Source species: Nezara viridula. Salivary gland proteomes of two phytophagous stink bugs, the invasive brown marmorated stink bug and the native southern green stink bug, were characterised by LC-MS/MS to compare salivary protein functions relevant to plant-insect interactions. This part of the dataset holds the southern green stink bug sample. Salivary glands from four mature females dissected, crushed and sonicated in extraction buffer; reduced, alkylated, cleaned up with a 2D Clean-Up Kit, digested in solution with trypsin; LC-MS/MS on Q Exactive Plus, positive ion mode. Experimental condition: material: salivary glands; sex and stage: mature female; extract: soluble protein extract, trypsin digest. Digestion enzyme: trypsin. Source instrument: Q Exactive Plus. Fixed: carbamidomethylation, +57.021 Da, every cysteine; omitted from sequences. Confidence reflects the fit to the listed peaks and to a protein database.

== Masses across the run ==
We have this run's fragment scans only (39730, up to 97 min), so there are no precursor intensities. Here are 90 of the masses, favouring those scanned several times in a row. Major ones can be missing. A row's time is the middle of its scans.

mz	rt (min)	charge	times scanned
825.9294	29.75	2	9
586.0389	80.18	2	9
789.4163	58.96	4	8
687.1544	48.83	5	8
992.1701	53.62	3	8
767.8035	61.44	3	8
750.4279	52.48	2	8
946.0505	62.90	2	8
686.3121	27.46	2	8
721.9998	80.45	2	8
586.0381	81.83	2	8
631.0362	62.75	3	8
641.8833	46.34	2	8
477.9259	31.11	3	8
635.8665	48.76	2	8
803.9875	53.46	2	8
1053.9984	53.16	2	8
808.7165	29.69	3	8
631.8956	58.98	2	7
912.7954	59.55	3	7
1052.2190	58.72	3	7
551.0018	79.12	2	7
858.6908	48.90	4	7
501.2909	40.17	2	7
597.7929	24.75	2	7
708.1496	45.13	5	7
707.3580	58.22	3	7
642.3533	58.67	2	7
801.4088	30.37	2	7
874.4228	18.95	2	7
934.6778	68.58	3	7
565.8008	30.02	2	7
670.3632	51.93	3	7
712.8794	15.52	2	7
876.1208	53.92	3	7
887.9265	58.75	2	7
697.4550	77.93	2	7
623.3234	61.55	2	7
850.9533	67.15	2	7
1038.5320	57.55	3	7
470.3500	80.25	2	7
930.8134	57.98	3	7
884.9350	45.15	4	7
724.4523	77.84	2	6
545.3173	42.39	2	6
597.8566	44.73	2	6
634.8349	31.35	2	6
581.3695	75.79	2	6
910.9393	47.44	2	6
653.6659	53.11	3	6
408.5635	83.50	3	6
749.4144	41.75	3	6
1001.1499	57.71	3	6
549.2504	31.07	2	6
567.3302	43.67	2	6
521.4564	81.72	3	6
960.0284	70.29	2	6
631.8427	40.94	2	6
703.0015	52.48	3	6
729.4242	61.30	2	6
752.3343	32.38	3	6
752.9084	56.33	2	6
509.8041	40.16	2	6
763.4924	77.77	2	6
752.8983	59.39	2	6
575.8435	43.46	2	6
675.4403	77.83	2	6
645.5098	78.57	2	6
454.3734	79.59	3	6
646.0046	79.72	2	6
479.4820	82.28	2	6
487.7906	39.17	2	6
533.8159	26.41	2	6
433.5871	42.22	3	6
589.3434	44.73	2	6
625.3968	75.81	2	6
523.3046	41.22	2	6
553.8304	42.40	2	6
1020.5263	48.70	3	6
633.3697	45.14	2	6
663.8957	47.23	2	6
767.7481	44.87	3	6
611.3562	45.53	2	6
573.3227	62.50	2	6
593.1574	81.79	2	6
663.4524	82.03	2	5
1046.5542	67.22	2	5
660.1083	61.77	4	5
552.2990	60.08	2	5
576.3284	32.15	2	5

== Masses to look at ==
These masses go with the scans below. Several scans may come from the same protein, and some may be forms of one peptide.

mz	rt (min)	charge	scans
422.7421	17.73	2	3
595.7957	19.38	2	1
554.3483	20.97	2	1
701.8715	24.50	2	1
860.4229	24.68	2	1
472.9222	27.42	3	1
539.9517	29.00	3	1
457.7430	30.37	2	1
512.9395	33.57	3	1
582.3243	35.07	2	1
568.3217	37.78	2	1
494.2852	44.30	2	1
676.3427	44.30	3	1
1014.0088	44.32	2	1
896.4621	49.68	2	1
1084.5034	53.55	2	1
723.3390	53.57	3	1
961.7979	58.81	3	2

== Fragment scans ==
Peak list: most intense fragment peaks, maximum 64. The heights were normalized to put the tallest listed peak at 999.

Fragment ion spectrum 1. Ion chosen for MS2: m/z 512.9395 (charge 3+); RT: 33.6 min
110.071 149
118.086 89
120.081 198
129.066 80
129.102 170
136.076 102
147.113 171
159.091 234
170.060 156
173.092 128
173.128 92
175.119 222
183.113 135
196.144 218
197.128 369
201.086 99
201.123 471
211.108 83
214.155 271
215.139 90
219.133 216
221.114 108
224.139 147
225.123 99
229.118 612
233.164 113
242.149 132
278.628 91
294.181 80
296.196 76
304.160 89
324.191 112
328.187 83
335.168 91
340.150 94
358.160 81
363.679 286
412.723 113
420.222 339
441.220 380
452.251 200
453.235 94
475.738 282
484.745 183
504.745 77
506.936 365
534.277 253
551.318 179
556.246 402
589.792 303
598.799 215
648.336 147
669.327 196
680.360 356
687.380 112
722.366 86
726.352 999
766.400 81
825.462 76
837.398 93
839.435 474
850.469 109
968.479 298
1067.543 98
Top hit: QLVEVELGLDHER
Posterior probability: 0.99
Protein: Eukaryotic translation initiation factor 3 subunit M (NEZAVI_LOCUS5702, A0A9P0H456)
Identified fragments: imm(H) 110.071; y1 175.119; internal-VE-CO 201.123; internal-VE-H2O 211.108; a2 214.155; y3++ 221.114; b2-H2O 224.139; b2-NH3 225.123; internal-VE 229.118; b2 242.149; y4++ 278.628; y2 304.160; b3-NH3 324.191; internal-VEV 328.187; y5++ 335.168; internal-EVE-H2O 340.150; internal-EVE 358.160; y6++ 363.679; y7++ 420.222; y3 441.220; b4-H2O 452.251; b4-NH3 453.235; y8-H2O++ 475.738; y8++ 484.745; precursor-H2O+++ 506.936; y9++ 534.277; b5-H2O 551.318; y4 556.246; y10-H2O++ 589.792; y10++ 598.799; y11++ 648.336; y5 669.327; b6-H2O 680.360; y6 726.352; y7 839.435; b8-H2O 850.469; y8 968.479; y9 1067.543

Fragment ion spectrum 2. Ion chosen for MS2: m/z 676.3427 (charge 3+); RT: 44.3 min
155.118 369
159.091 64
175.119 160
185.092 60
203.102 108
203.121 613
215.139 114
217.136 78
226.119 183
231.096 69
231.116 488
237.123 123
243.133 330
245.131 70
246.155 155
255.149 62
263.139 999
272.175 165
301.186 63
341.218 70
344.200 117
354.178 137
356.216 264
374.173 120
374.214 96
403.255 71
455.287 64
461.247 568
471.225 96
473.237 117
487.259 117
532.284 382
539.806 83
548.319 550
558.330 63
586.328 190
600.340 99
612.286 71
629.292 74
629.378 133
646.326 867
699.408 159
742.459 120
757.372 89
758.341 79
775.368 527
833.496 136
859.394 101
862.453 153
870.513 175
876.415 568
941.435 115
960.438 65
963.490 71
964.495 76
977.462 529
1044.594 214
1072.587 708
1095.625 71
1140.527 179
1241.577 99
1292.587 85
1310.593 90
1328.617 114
Top hit: VMIELLSTYTTENASQAR
Posterior probability: 0.99
Protein: Eukaryotic translation initiation factor 3 subunit M (NEZAVI_LOCUS5702, A0A9P0H456)
Identified fragments: y1 175.119; internal-TT-H2O 185.092; internal-TT 203.102; a2 203.121; internal-IE-CO 215.139; internal-MI-CO 217.136; internal-TE 231.096; b2 231.116; internal-IE 243.133; internal-MI 245.131; y2 246.155; b3 344.200; internal-IEL 356.216; internal-MIE 374.173; y3 374.214; y4 461.247; b4 473.237; internal-MIEL 487.259; y5 532.284; a5 558.330; b5 586.328; y11-H2O++ 612.286; y6-NH3 629.292; y6 646.326; b6 699.408; y7-NH3 758.341; y7 775.368; y8-NH3 859.394; y8 876.415; y9-NH3 960.438; y9 977.462; y10 1140.527; y11 1241.577; y12-H2O 1310.593; y12 1328.617

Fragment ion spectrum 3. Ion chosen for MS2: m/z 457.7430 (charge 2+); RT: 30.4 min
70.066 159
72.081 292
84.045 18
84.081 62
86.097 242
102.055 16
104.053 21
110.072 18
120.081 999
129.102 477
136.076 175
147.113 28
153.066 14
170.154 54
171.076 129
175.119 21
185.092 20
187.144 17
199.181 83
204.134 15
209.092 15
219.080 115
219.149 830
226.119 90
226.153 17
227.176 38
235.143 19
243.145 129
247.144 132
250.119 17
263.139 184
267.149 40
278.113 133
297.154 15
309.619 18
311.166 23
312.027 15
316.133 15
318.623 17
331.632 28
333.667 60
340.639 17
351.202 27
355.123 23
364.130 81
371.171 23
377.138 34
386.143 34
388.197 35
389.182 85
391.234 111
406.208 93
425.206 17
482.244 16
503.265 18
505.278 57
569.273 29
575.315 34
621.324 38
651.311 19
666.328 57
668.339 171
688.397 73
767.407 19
Top hit: FVYNKPF
Posterior probability: 0.99
Protein: Carboxypeptidase (NEZAVI_LOCUS3118, A0A9P0GYA9)
Identified fragments: imm(P) 70.066; imm(V) 72.081; imm(K-NH3) 84.081; imm(F) 120.081; imm(Y) 136.076; a2 219.149; internal-KP 226.153; internal-NK 243.145; b2 247.144; internal-YN-CO 250.119; y2 263.139; internal-YN 278.113; y3 391.234; internal-YNK 406.208; y4 505.278; y5-NH3 651.311; y5 668.339; y6 767.407

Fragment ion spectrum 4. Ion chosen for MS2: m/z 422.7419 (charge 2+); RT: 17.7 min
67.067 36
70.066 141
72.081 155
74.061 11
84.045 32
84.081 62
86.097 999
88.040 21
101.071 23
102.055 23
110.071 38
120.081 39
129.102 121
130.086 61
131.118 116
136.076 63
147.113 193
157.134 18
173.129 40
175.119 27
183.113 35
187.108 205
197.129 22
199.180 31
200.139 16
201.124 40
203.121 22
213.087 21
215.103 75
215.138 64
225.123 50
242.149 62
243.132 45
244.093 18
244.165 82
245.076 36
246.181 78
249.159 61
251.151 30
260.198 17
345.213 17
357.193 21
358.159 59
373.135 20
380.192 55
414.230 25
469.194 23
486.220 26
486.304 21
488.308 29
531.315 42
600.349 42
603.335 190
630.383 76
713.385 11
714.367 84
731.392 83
Top hit: LQDEIVK
Posterior probability: 0.98
Protein: Carboxypeptidase (NEZAVI_LOCUS3118, A0A9P0GYA9)
Identified fragments: imm(V) 72.081; imm(E-H2O) 84.045; imm(K-NH3) 84.081; imm(L/I) 86.097; imm(D) 88.040; imm(Q) 101.071; imm(E) 102.055; y1-H2O 129.102; y1-NH3 130.086; y1 147.113; internal-EI-CO 215.138; b2-NH3 225.123; b2 242.149; internal-EI 243.132; internal-QD 244.093; internal-DE 245.076; y2 246.181; y6-H2O++ 357.193; internal-DEI 358.159; internal-QDE 373.135; precursor-NH3++ 414.230; b4-NH3 469.194; b4 486.220; y4 488.308; y5 603.335; y6-H2O 713.385; y6-NH3 714.367; y6 731.392

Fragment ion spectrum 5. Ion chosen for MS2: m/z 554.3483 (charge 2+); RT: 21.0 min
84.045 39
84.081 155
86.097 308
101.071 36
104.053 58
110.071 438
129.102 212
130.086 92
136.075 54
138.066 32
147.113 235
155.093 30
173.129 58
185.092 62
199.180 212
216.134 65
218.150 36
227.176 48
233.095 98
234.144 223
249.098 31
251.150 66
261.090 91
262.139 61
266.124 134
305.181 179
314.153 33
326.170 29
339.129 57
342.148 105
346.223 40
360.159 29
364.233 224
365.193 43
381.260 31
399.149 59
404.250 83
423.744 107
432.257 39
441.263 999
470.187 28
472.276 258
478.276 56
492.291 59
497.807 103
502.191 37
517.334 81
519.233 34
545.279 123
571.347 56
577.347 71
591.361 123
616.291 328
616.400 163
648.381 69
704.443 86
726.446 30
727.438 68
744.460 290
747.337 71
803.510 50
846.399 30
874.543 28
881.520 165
Top hit: LLHQVLVASK
Posterior probability: 0.99
Protein: Eukaryotic translation initiation factor 3 subunit M (NEZAVI_LOCUS5702, A0A9P0H456)
Identified fragments: imm(Q-NH3) 84.045; imm(K-NH3) 84.081; imm(L/I) 86.097; imm(Q) 101.071; imm(H) 110.071; y1-H2O 129.102; y1-NH3 130.086; y1 147.113; a2 199.180; y2-H2O 216.134; b2 227.176; y2 234.144; internal-LH 251.150; internal-HQ 266.124; y3 305.181; b3-H2O 346.223; b3 364.233; internal-HQV 365.193; y4 404.250; y8-H2O++ 432.257; y8++ 441.263; internal-LHQV 478.276; b4 492.291; y9++ 497.807; y5 517.334; b5 591.361; y6 616.400; b6 704.443; y7-H2O 726.446; y7-NH3 727.438; y7 744.460; b7 803.510; b8 874.543; y8 881.520
Likely co-fragmented peptide: EMVMPGEDAK/2 at m/z 553.75, with y2 218.150; b2 261.090; b3 360.159; y6 616.291; y7 747.337; y8 846.399

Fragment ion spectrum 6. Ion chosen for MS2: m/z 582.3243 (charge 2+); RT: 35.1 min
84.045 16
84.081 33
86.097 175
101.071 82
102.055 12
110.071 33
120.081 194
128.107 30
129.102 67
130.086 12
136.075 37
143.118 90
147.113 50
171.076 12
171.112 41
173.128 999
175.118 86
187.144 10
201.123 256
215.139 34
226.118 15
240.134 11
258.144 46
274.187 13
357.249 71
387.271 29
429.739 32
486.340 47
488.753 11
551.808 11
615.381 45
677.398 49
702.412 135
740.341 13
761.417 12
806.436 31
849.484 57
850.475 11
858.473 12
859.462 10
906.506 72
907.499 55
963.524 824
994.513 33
Top hit: TVGGFSEVLVR
Posterior probability: 0.99
Protein: Carboxypeptidase (NEZAVI_LOCUS3118, A0A9P0GYA9)
Identified fragments: imm(E-H2O) 84.045; imm(L/I) 86.097; imm(E) 102.055; imm(F) 120.081; a2 173.128; y1 175.118; b2 201.123; b3-H2O 240.134; b3 258.144; y2 274.187; y3 387.271; y4 486.340; y5 615.381; y6 702.412; y7 849.484; y8 906.506; y9 963.524

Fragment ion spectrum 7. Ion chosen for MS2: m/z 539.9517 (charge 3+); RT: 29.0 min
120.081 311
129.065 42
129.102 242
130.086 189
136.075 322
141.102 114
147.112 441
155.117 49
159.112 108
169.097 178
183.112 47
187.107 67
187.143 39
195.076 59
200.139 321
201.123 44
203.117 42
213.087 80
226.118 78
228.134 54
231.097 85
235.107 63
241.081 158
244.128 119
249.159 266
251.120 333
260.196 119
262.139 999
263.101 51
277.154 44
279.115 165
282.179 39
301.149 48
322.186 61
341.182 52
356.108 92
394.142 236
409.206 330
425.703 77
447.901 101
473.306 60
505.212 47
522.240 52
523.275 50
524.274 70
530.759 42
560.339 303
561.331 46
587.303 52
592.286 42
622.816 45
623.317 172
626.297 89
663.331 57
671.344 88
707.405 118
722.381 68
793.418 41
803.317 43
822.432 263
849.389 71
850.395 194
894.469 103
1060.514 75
Top hit: YIPAIGYTIHNNNK
Posterior probability: 0.90
Protein: Carboxypeptidase (NEZAVI_LOCUS3118, A0A9P0GYA9)
Identified fragments: y1-H2O 129.102; y1-NH3 130.086; imm(Y) 136.075; y1 147.112; y2-NH3 244.128; a2 249.159; b2 277.154; internal-IPA 282.179; y12+++ 447.901; y9-NH3++ 522.240; y9++ 530.759; y10++ 587.303; y11++ 622.816; y5 626.297; y12++ 671.344; y9 1060.514

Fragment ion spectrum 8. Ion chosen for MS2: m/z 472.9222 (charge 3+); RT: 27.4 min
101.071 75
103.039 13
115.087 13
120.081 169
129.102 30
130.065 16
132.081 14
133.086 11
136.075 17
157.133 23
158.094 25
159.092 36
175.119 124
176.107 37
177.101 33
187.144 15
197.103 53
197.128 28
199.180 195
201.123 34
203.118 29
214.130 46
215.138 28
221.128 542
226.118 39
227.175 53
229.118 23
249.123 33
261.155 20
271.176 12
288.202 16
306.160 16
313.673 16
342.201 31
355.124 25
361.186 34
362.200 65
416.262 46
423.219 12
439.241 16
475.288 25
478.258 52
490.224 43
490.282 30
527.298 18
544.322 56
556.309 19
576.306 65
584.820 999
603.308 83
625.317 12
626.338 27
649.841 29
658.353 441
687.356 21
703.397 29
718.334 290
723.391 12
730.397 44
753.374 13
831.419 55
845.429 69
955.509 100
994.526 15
Top hit: TFGRPQWQQLR
Posterior probability: 0.99
Protein: Eukaryotic translation initiation factor 3 subunit M (NEZAVI_LOCUS5702, A0A9P0H456)
Identified fragments: imm(Q) 101.071; imm(F) 120.081; y1-NH3 158.094; imm(W) 159.092; y1 175.119; internal-GR 214.130; a2 221.128; internal-PQ 226.118; b2 249.123; y2-NH3 271.176; y2 288.202; y3 416.262; y10+++ 439.241; y7++ 478.258; y4-NH3 527.298; y4 544.322; y8++ 556.309; y9-NH3++ 576.306; y9++ 584.820; y10-NH3++ 649.841; y10++ 658.353; b6 687.356; y5 730.397; y7 955.509
Likely co-fragmented peptide: LLDLEADR/2 at m/z 472.76, with b2 227.175; b3 342.201; y4 490.224; y5 603.308; y6 718.334; y7 831.419

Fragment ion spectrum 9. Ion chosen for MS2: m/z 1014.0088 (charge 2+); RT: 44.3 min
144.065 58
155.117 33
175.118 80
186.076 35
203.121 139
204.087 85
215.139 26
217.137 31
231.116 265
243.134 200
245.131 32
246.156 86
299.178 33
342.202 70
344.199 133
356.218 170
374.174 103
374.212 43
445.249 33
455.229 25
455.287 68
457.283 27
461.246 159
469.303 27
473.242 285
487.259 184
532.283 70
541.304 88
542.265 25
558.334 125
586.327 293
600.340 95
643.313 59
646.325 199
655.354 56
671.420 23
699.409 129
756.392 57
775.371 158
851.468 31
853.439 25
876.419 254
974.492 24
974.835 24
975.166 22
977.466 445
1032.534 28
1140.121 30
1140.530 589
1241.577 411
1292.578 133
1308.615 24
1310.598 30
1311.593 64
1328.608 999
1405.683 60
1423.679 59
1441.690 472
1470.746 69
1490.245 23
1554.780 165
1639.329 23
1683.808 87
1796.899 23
The same neutral mass as scan 2, at another charge and at about the same time. The peaks in common include that scan's y5, y6, y7, y8, y9, y10, y11 and y12.
Top hit: VMIELLSTYTTENASQAR
Posterior probability: 0.99
Protein: Eukaryotic translation initiation factor 3 subunit M (NEZAVI_LOCUS5702, A0A9P0H456)
Identified fragments: y1 175.118; a2 203.121; internal-IE-CO 215.139; internal-MI-CO 217.137; b2 231.116; internal-IE 243.134; internal-MI 245.131; y2 246.156; b3 344.199; internal-IEL 356.218; internal-MIE 374.174; y3 374.212; a4 445.249; b4-H2O 455.229; y4 461.246; internal-IELL 469.303; b4 473.242; internal-MIEL 487.259; y5 532.283; a5 558.334; b5 586.327; y6 646.325; a6 671.420; b6 699.409; y7 775.371; y8 876.419; y9 977.466; b9-H2O 1032.534; y10 1140.530; y11 1241.577; y12-H2O 1310.598; y12-NH3 1311.593; y12 1328.608; y13-H2O 1423.679; y13 1441.690; y14 1554.780; y15 1683.808; y16 1796.899

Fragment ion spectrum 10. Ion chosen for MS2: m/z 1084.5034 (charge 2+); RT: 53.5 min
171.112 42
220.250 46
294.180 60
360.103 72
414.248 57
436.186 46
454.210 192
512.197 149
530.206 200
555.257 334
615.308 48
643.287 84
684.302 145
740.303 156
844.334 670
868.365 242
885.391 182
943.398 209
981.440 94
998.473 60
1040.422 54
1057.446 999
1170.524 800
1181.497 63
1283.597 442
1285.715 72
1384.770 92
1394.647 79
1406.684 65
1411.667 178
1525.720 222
Top hit: GIEDDLNQIINVCETCFK
Posterior probability: 0.99
Protein: Eukaryotic translation initiation factor 3 subunit M (NEZAVI_LOCUS5702, A0A9P0H456)
Identified fragments: b2 171.112; y2 294.180; internal-EDD 360.103; y3 454.210; b5-H2O 512.197; b5 530.206; y4 555.257; b6 643.287; y5 684.302; b7-NH3 740.303; y6 844.334; b8-NH3 868.365; b8 885.391; y7 943.398; b9-NH3 981.440; b9 998.473; y8-NH3 1040.422; y8 1057.446; y9 1170.524; y10 1283.597; y11-NH3 1394.647; y11 1411.667; y12 1525.720

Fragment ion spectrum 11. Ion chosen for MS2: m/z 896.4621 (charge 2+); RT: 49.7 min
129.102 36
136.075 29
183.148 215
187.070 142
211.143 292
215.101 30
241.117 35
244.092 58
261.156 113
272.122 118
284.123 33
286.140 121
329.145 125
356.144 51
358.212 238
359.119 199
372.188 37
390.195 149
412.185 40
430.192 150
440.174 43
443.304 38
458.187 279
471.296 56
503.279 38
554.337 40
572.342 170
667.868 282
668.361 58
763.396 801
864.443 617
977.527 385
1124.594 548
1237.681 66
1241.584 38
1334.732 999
Top hit: GDVGEPLFLTPYIEGGK
Posterior probability: 0.99
Protein: Carboxypeptidase (NEZAVI_LOCUS3118, A0A9P0GYA9)
Identified fragments: y1-H2O 129.102; imm(Y) 136.075; internal-PL-CO 183.148; internal-GE 187.070; internal-PL 211.143; internal-DV 215.101; internal-EGG 244.092; y3 261.156; b3 272.122; internal-GEP 284.123; internal-VGE 286.140; b4 329.145; internal-PLF 358.212; y4-H2O 372.188; y4 390.195; a5 430.192; b5-H2O 440.174; b5 458.187; internal-PLFL 471.296; y5 503.279; internal-PLFLT 572.342; y12++ 667.868; y7 763.396; y8 864.443; y9 977.527; y10 1124.594; y11 1237.681; y12 1334.732

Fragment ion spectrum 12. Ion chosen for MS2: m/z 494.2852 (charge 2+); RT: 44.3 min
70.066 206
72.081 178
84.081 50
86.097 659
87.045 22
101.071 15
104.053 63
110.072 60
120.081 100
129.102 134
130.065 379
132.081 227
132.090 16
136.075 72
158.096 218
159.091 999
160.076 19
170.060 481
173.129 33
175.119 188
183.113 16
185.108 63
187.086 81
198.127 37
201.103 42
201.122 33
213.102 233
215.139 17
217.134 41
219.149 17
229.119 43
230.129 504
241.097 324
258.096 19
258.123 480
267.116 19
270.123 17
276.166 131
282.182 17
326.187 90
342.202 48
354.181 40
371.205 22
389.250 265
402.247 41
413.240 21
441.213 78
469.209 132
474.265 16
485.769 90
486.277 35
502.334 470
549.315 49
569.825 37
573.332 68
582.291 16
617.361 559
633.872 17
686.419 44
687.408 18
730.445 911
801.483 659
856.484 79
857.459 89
Top hit: WALDLITR
Posterior probability: 0.99
Protein: Carboxypeptidase (NEZAVI_LOCUS3118, A0A9P0GYA9)
Identified fragments: imm(L/I) 86.097; imm(W) 159.091; y1 175.119; internal-LD-CO 201.122; internal-IT 215.139; internal-LD 229.119; a2 230.129; b2 258.123; y2 276.166; internal-LDL 342.202; b3 371.205; y3 389.250; internal-ALDL 413.240; precursor-NH3++ 485.769; y4 502.334; y5 617.361; y6 730.445; y7 801.483

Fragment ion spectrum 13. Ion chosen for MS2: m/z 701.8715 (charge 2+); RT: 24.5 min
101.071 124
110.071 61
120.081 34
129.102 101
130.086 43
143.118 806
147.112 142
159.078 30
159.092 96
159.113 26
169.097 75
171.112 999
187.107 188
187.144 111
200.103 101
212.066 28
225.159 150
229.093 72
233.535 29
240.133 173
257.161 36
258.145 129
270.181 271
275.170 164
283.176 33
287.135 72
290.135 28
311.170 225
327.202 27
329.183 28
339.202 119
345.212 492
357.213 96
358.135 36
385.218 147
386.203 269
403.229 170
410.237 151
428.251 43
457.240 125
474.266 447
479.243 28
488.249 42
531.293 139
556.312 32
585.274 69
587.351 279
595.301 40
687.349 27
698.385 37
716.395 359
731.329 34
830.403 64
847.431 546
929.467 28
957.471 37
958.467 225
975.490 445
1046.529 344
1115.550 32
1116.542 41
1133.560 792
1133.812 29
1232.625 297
Top hit: AVVSAQMELAQQK
Posterior probability: 0.99
Protein: Eukaryotic translation initiation factor 3 subunit M (NEZAVI_LOCUS5702, A0A9P0H456)
Identified fragments: imm(Q) 101.071; y1-H2O 129.102; y1-NH3 130.086; a2 143.118; y1 147.112; internal-SA 159.078; internal-VS-CO 159.113; internal-VS-H2O 169.097; b2 171.112; internal-VS 187.107; internal-AQ 200.103; y2-H2O 257.161; y2-NH3 258.145; b3 270.181; y2 275.170; internal-SAQ 287.135; b4-H2O 339.202; b4 357.213; y3-H2O 385.218; y3-NH3 386.203; y3 403.229; b5-H2O 410.237; b5 428.251; y4-NH3 457.240; y4 474.266; y8-H2O++ 479.243; y8++ 488.249; b6 556.312; y5 587.351; b7 687.349; y6-H2O 698.385; y6 716.395; y7-NH3 830.403; y7 847.431; b9 929.467; y8-H2O 957.471; y8-NH3 958.467; y8 975.490; y9 1046.529; y10-H2O 1115.550; y10-NH3 1116.542; y10 1133.560; y11 1232.625

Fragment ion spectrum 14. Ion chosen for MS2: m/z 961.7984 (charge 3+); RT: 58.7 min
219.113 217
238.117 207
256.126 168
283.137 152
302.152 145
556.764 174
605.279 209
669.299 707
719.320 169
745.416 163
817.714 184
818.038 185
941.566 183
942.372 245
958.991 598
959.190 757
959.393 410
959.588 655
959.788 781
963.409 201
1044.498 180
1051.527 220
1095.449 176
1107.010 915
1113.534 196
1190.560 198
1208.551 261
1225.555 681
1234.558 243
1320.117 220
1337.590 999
Top hit: not identified

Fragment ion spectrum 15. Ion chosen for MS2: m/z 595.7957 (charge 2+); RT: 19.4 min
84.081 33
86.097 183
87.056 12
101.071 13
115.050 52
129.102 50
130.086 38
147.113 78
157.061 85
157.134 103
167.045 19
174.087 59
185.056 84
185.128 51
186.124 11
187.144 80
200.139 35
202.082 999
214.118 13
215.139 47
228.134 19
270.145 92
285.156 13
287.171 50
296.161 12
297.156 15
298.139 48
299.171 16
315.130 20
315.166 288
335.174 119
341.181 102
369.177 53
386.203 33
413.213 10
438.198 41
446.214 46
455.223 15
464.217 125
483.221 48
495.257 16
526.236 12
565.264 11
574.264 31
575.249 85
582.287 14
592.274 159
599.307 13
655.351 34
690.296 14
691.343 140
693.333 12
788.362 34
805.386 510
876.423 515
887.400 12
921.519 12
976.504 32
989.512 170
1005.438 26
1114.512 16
Top hit: SNLANVQEGMK
Posterior probability: 0.99
Protein: Eukaryotic translation initiation factor 3 subunit M (NEZAVI_LOCUS5702, A0A9P0H456)
Identified fragments: imm(K-NH3) 84.081; imm(L/I) 86.097; imm(N) 87.056; imm(Q) 101.071; y1-H2O 129.102; y1-NH3 130.086; y1 147.113; internal-LA-CO 157.134; a2 174.087; b2-NH3 185.056; internal-LA 185.128; internal-NV-CO 186.124; internal-NL-CO 200.139; b2 202.082; internal-NV 214.118; internal-NL 228.134; internal-ANV 285.156; a3 287.171; b3-H2O 297.156; b3-NH3 298.139; internal-NLA 299.171; internal-QEG 315.130; b3 315.166; y3 335.174; b4-NH3 369.177; b4 386.203; internal-NLAN 413.213; y4 464.217; b5-NH3 483.221; y9++ 495.257; y5-H2O 574.264; y5-NH3 575.249; b6-NH3 582.287; y5 592.274; y6 691.343; y7-NH3 788.362; y7 805.386; y8 876.423; y9 989.512

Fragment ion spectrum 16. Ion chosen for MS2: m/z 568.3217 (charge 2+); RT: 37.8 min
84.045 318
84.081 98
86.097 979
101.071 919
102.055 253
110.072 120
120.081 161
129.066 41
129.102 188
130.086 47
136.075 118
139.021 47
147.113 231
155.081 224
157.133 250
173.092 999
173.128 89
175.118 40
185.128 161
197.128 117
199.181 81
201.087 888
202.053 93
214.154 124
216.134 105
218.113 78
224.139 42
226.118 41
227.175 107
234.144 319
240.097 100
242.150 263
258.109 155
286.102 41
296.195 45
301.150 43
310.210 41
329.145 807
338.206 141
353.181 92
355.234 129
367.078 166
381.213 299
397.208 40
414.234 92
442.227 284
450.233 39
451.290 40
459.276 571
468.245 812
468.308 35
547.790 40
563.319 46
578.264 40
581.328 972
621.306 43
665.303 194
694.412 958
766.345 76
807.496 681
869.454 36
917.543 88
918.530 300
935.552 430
Top hit: AEQLILSFSK
Posterior probability: 0.99
Protein: Eukaryotic translation initiation factor 3 subunit M (NEZAVI_LOCUS5702, A0A9P0H456)
Identified fragments: imm(E-H2O) 84.045; imm(K-NH3) 84.081; imm(L/I) 86.097; imm(Q) 101.071; imm(E) 102.055; imm(F) 120.081; y1-H2O 129.102; y1-NH3 130.086; y1 147.113; a2 173.092; internal-LI-CO 199.181; b2 201.087; internal-QL-CO 214.154; y2-H2O 216.134; internal-LI 227.175; y2 234.144; internal-EQ-H2O 240.097; internal-QL 242.150; internal-EQ 258.109; a3 301.150; b3 329.145; internal-QLI 355.234; y3 381.213; a4 414.234; b4 442.227; y4-H2O 450.233; y8-H2O++ 459.276; y4 468.245; y5-H2O 563.319; y5 581.328; y6 694.412; y7 807.496; y8-H2O 917.543; y8-NH3 918.530; y8 935.552

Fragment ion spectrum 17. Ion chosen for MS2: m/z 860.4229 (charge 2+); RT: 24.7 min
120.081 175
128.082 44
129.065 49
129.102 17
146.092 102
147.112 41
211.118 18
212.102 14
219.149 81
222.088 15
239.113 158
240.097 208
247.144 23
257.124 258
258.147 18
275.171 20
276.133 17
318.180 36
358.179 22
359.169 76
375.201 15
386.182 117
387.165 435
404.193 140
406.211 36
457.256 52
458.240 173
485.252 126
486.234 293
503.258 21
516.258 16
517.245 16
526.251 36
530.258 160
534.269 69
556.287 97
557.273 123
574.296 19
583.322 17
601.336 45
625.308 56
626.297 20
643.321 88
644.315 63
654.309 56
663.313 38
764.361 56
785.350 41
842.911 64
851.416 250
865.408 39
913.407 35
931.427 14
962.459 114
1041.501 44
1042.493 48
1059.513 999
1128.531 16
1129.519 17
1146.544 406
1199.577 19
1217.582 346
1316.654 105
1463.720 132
Top hit: QQFVASPPTTEQMQK
Posterior probability: 0.99
Protein: Eukaryotic translation initiation factor 3 subunit M (NEZAVI_LOCUS5702, A0A9P0H456)
Identified fragments: imm(F) 120.081; y1-H2O 129.102; y1 147.112; internal-FV-CO 219.149; b2-H2O 239.113; b2-NH3 240.097; internal-FV 247.144; b2 257.124; y2-NH3 258.147; y2 275.171; internal-QF 276.133; internal-FVA 318.180; internal-QFV 375.201; b3-H2O 386.182; b3-NH3 387.165; b3 404.193; y3 406.211; b4-H2O 485.252; b4-NH3 486.234; b4 503.258; y4-H2O 516.258; y4-NH3 517.245; internal-PPTTE 526.251; y9++ 530.258; y4 534.269; b5-H2O 556.287; b5-NH3 557.273; b5 574.296; b6-H2O 643.321; internal-PPTTEQ 654.309; y5 663.313; y6 764.361; precursor-H2O++ 851.416; y7 865.408; y8 962.459; y9-H2O 1041.501; y9-NH3 1042.493; y9 1059.513; y10-H2O 1128.531; y10-NH3 1129.519; y10 1146.544; y11-H2O 1199.577; y11 1217.582; y12 1316.654; y13 1463.720

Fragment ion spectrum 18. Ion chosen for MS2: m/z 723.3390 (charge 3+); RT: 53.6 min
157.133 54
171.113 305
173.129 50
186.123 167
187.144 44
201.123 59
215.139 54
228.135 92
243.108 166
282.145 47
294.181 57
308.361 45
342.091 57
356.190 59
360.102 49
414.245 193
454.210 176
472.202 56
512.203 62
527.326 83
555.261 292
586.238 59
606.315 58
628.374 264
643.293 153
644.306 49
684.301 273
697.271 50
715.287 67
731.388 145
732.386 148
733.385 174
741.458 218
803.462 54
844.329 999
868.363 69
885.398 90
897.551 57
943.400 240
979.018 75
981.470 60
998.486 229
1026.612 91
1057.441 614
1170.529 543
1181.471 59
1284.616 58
The same neutral mass as scan 10, at another charge and at about the same time. Shared peaks include scan 10's y2, y3, y4, y5, y6, y7, y8 and y9.
Top hit: GIEDDLNQIINVCETCFK
Posterior probability: 0.99
Protein: Eukaryotic translation initiation factor 3 subunit M (NEZAVI_LOCUS5702, A0A9P0H456)
Identified fragments: b2 171.113; internal-LN 228.135; internal-NQ 243.108; b3-H2O 282.145; y2 294.181; internal-EDD-H2O 342.091; internal-LNQ 356.190; internal-EDD 360.102; y3 454.210; y7++ 472.202; b5-H2O 512.203; y4 555.261; b6 643.293; y5 684.301; y6 844.329; b8-NH3 868.363; b8 885.398; y7 943.400; b9 998.486; y8 1057.441; y9 1170.529

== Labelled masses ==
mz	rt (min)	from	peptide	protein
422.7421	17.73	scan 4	LQDEIVK	Carboxypeptidase (A0A9P0GYA9)
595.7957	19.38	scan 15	SNLANVQEGMK	Eukaryotic translation initiation factor 3 subunit M (A0A9P0H456)
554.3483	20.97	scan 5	LLHQVLVASK	Eukaryotic translation initiation factor 3 subunit M (A0A9P0H456)
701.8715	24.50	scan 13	AVVSAQMELAQQK	Eukaryotic translation initiation factor 3 subunit M (A0A9P0H456)
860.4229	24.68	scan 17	QQFVASPPTTEQMQK	Eukaryotic translation initiation factor 3 subunit M (A0A9P0H456)
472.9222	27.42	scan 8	TFGRPQWQQLR	Eukaryotic translation initiation factor 3 subunit M (A0A9P0H456)
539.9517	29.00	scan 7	YIPAIGYTIHNNNK	Carboxypeptidase (A0A9P0GYA9)
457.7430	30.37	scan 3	FVYNKPF	Carboxypeptidase (A0A9P0GYA9)
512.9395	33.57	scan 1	QLVEVELGLDHER	Eukaryotic translation initiation factor 3 subunit M (A0A9P0H456)
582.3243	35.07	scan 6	TVGGFSEVLVR	Carboxypeptidase (A0A9P0GYA9)
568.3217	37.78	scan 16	AEQLILSFSK	Eukaryotic translation initiation factor 3 subunit M (A0A9P0H456)
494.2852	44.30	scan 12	WALDLITR	Carboxypeptidase (A0A9P0GYA9)
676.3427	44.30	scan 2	VMIELLSTYTTENASQAR	Eukaryotic translation initiation factor 3 subunit M (A0A9P0H456)
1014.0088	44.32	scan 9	VMIELLSTYTTENASQAR	Eukaryotic translation initiation factor 3 subunit M (A0A9P0H456)
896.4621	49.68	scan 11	GDVGEPLFLTPYIEGGK	Carboxypeptidase (A0A9P0GYA9)
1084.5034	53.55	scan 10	GIEDDLNQIINVCETCFK	Eukaryotic translation initiation factor 3 subunit M (A0A9P0H456)
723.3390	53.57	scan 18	GIEDDLNQIINVCETCFK	Eukaryotic translation initiation factor 3 subunit M (A0A9P0H456)
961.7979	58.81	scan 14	not assigned	-

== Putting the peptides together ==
- Scans 1, 2, 5, 8, 9, 10, 13, 15, 16, 17 and 18: 9 peptides of Eukaryotic translation initiation factor 3 subunit M (NEZAVI_LOCUS5702, A0A9P0H456). These scans cover residues 39-56, 81-90, 151-165, 169-178, 186-203, 263-275, 344-354 and 362-385 of its 387 residues.
- Scans 3, 4, 6, 7, 11 and 12: 6 peptides of Carboxypeptidase (NEZAVI_LOCUS3118, A0A9P0GYA9). These scans cover residues 34-50, 204-217, 264-270, 414-424 and 437-451 of its 451 residues.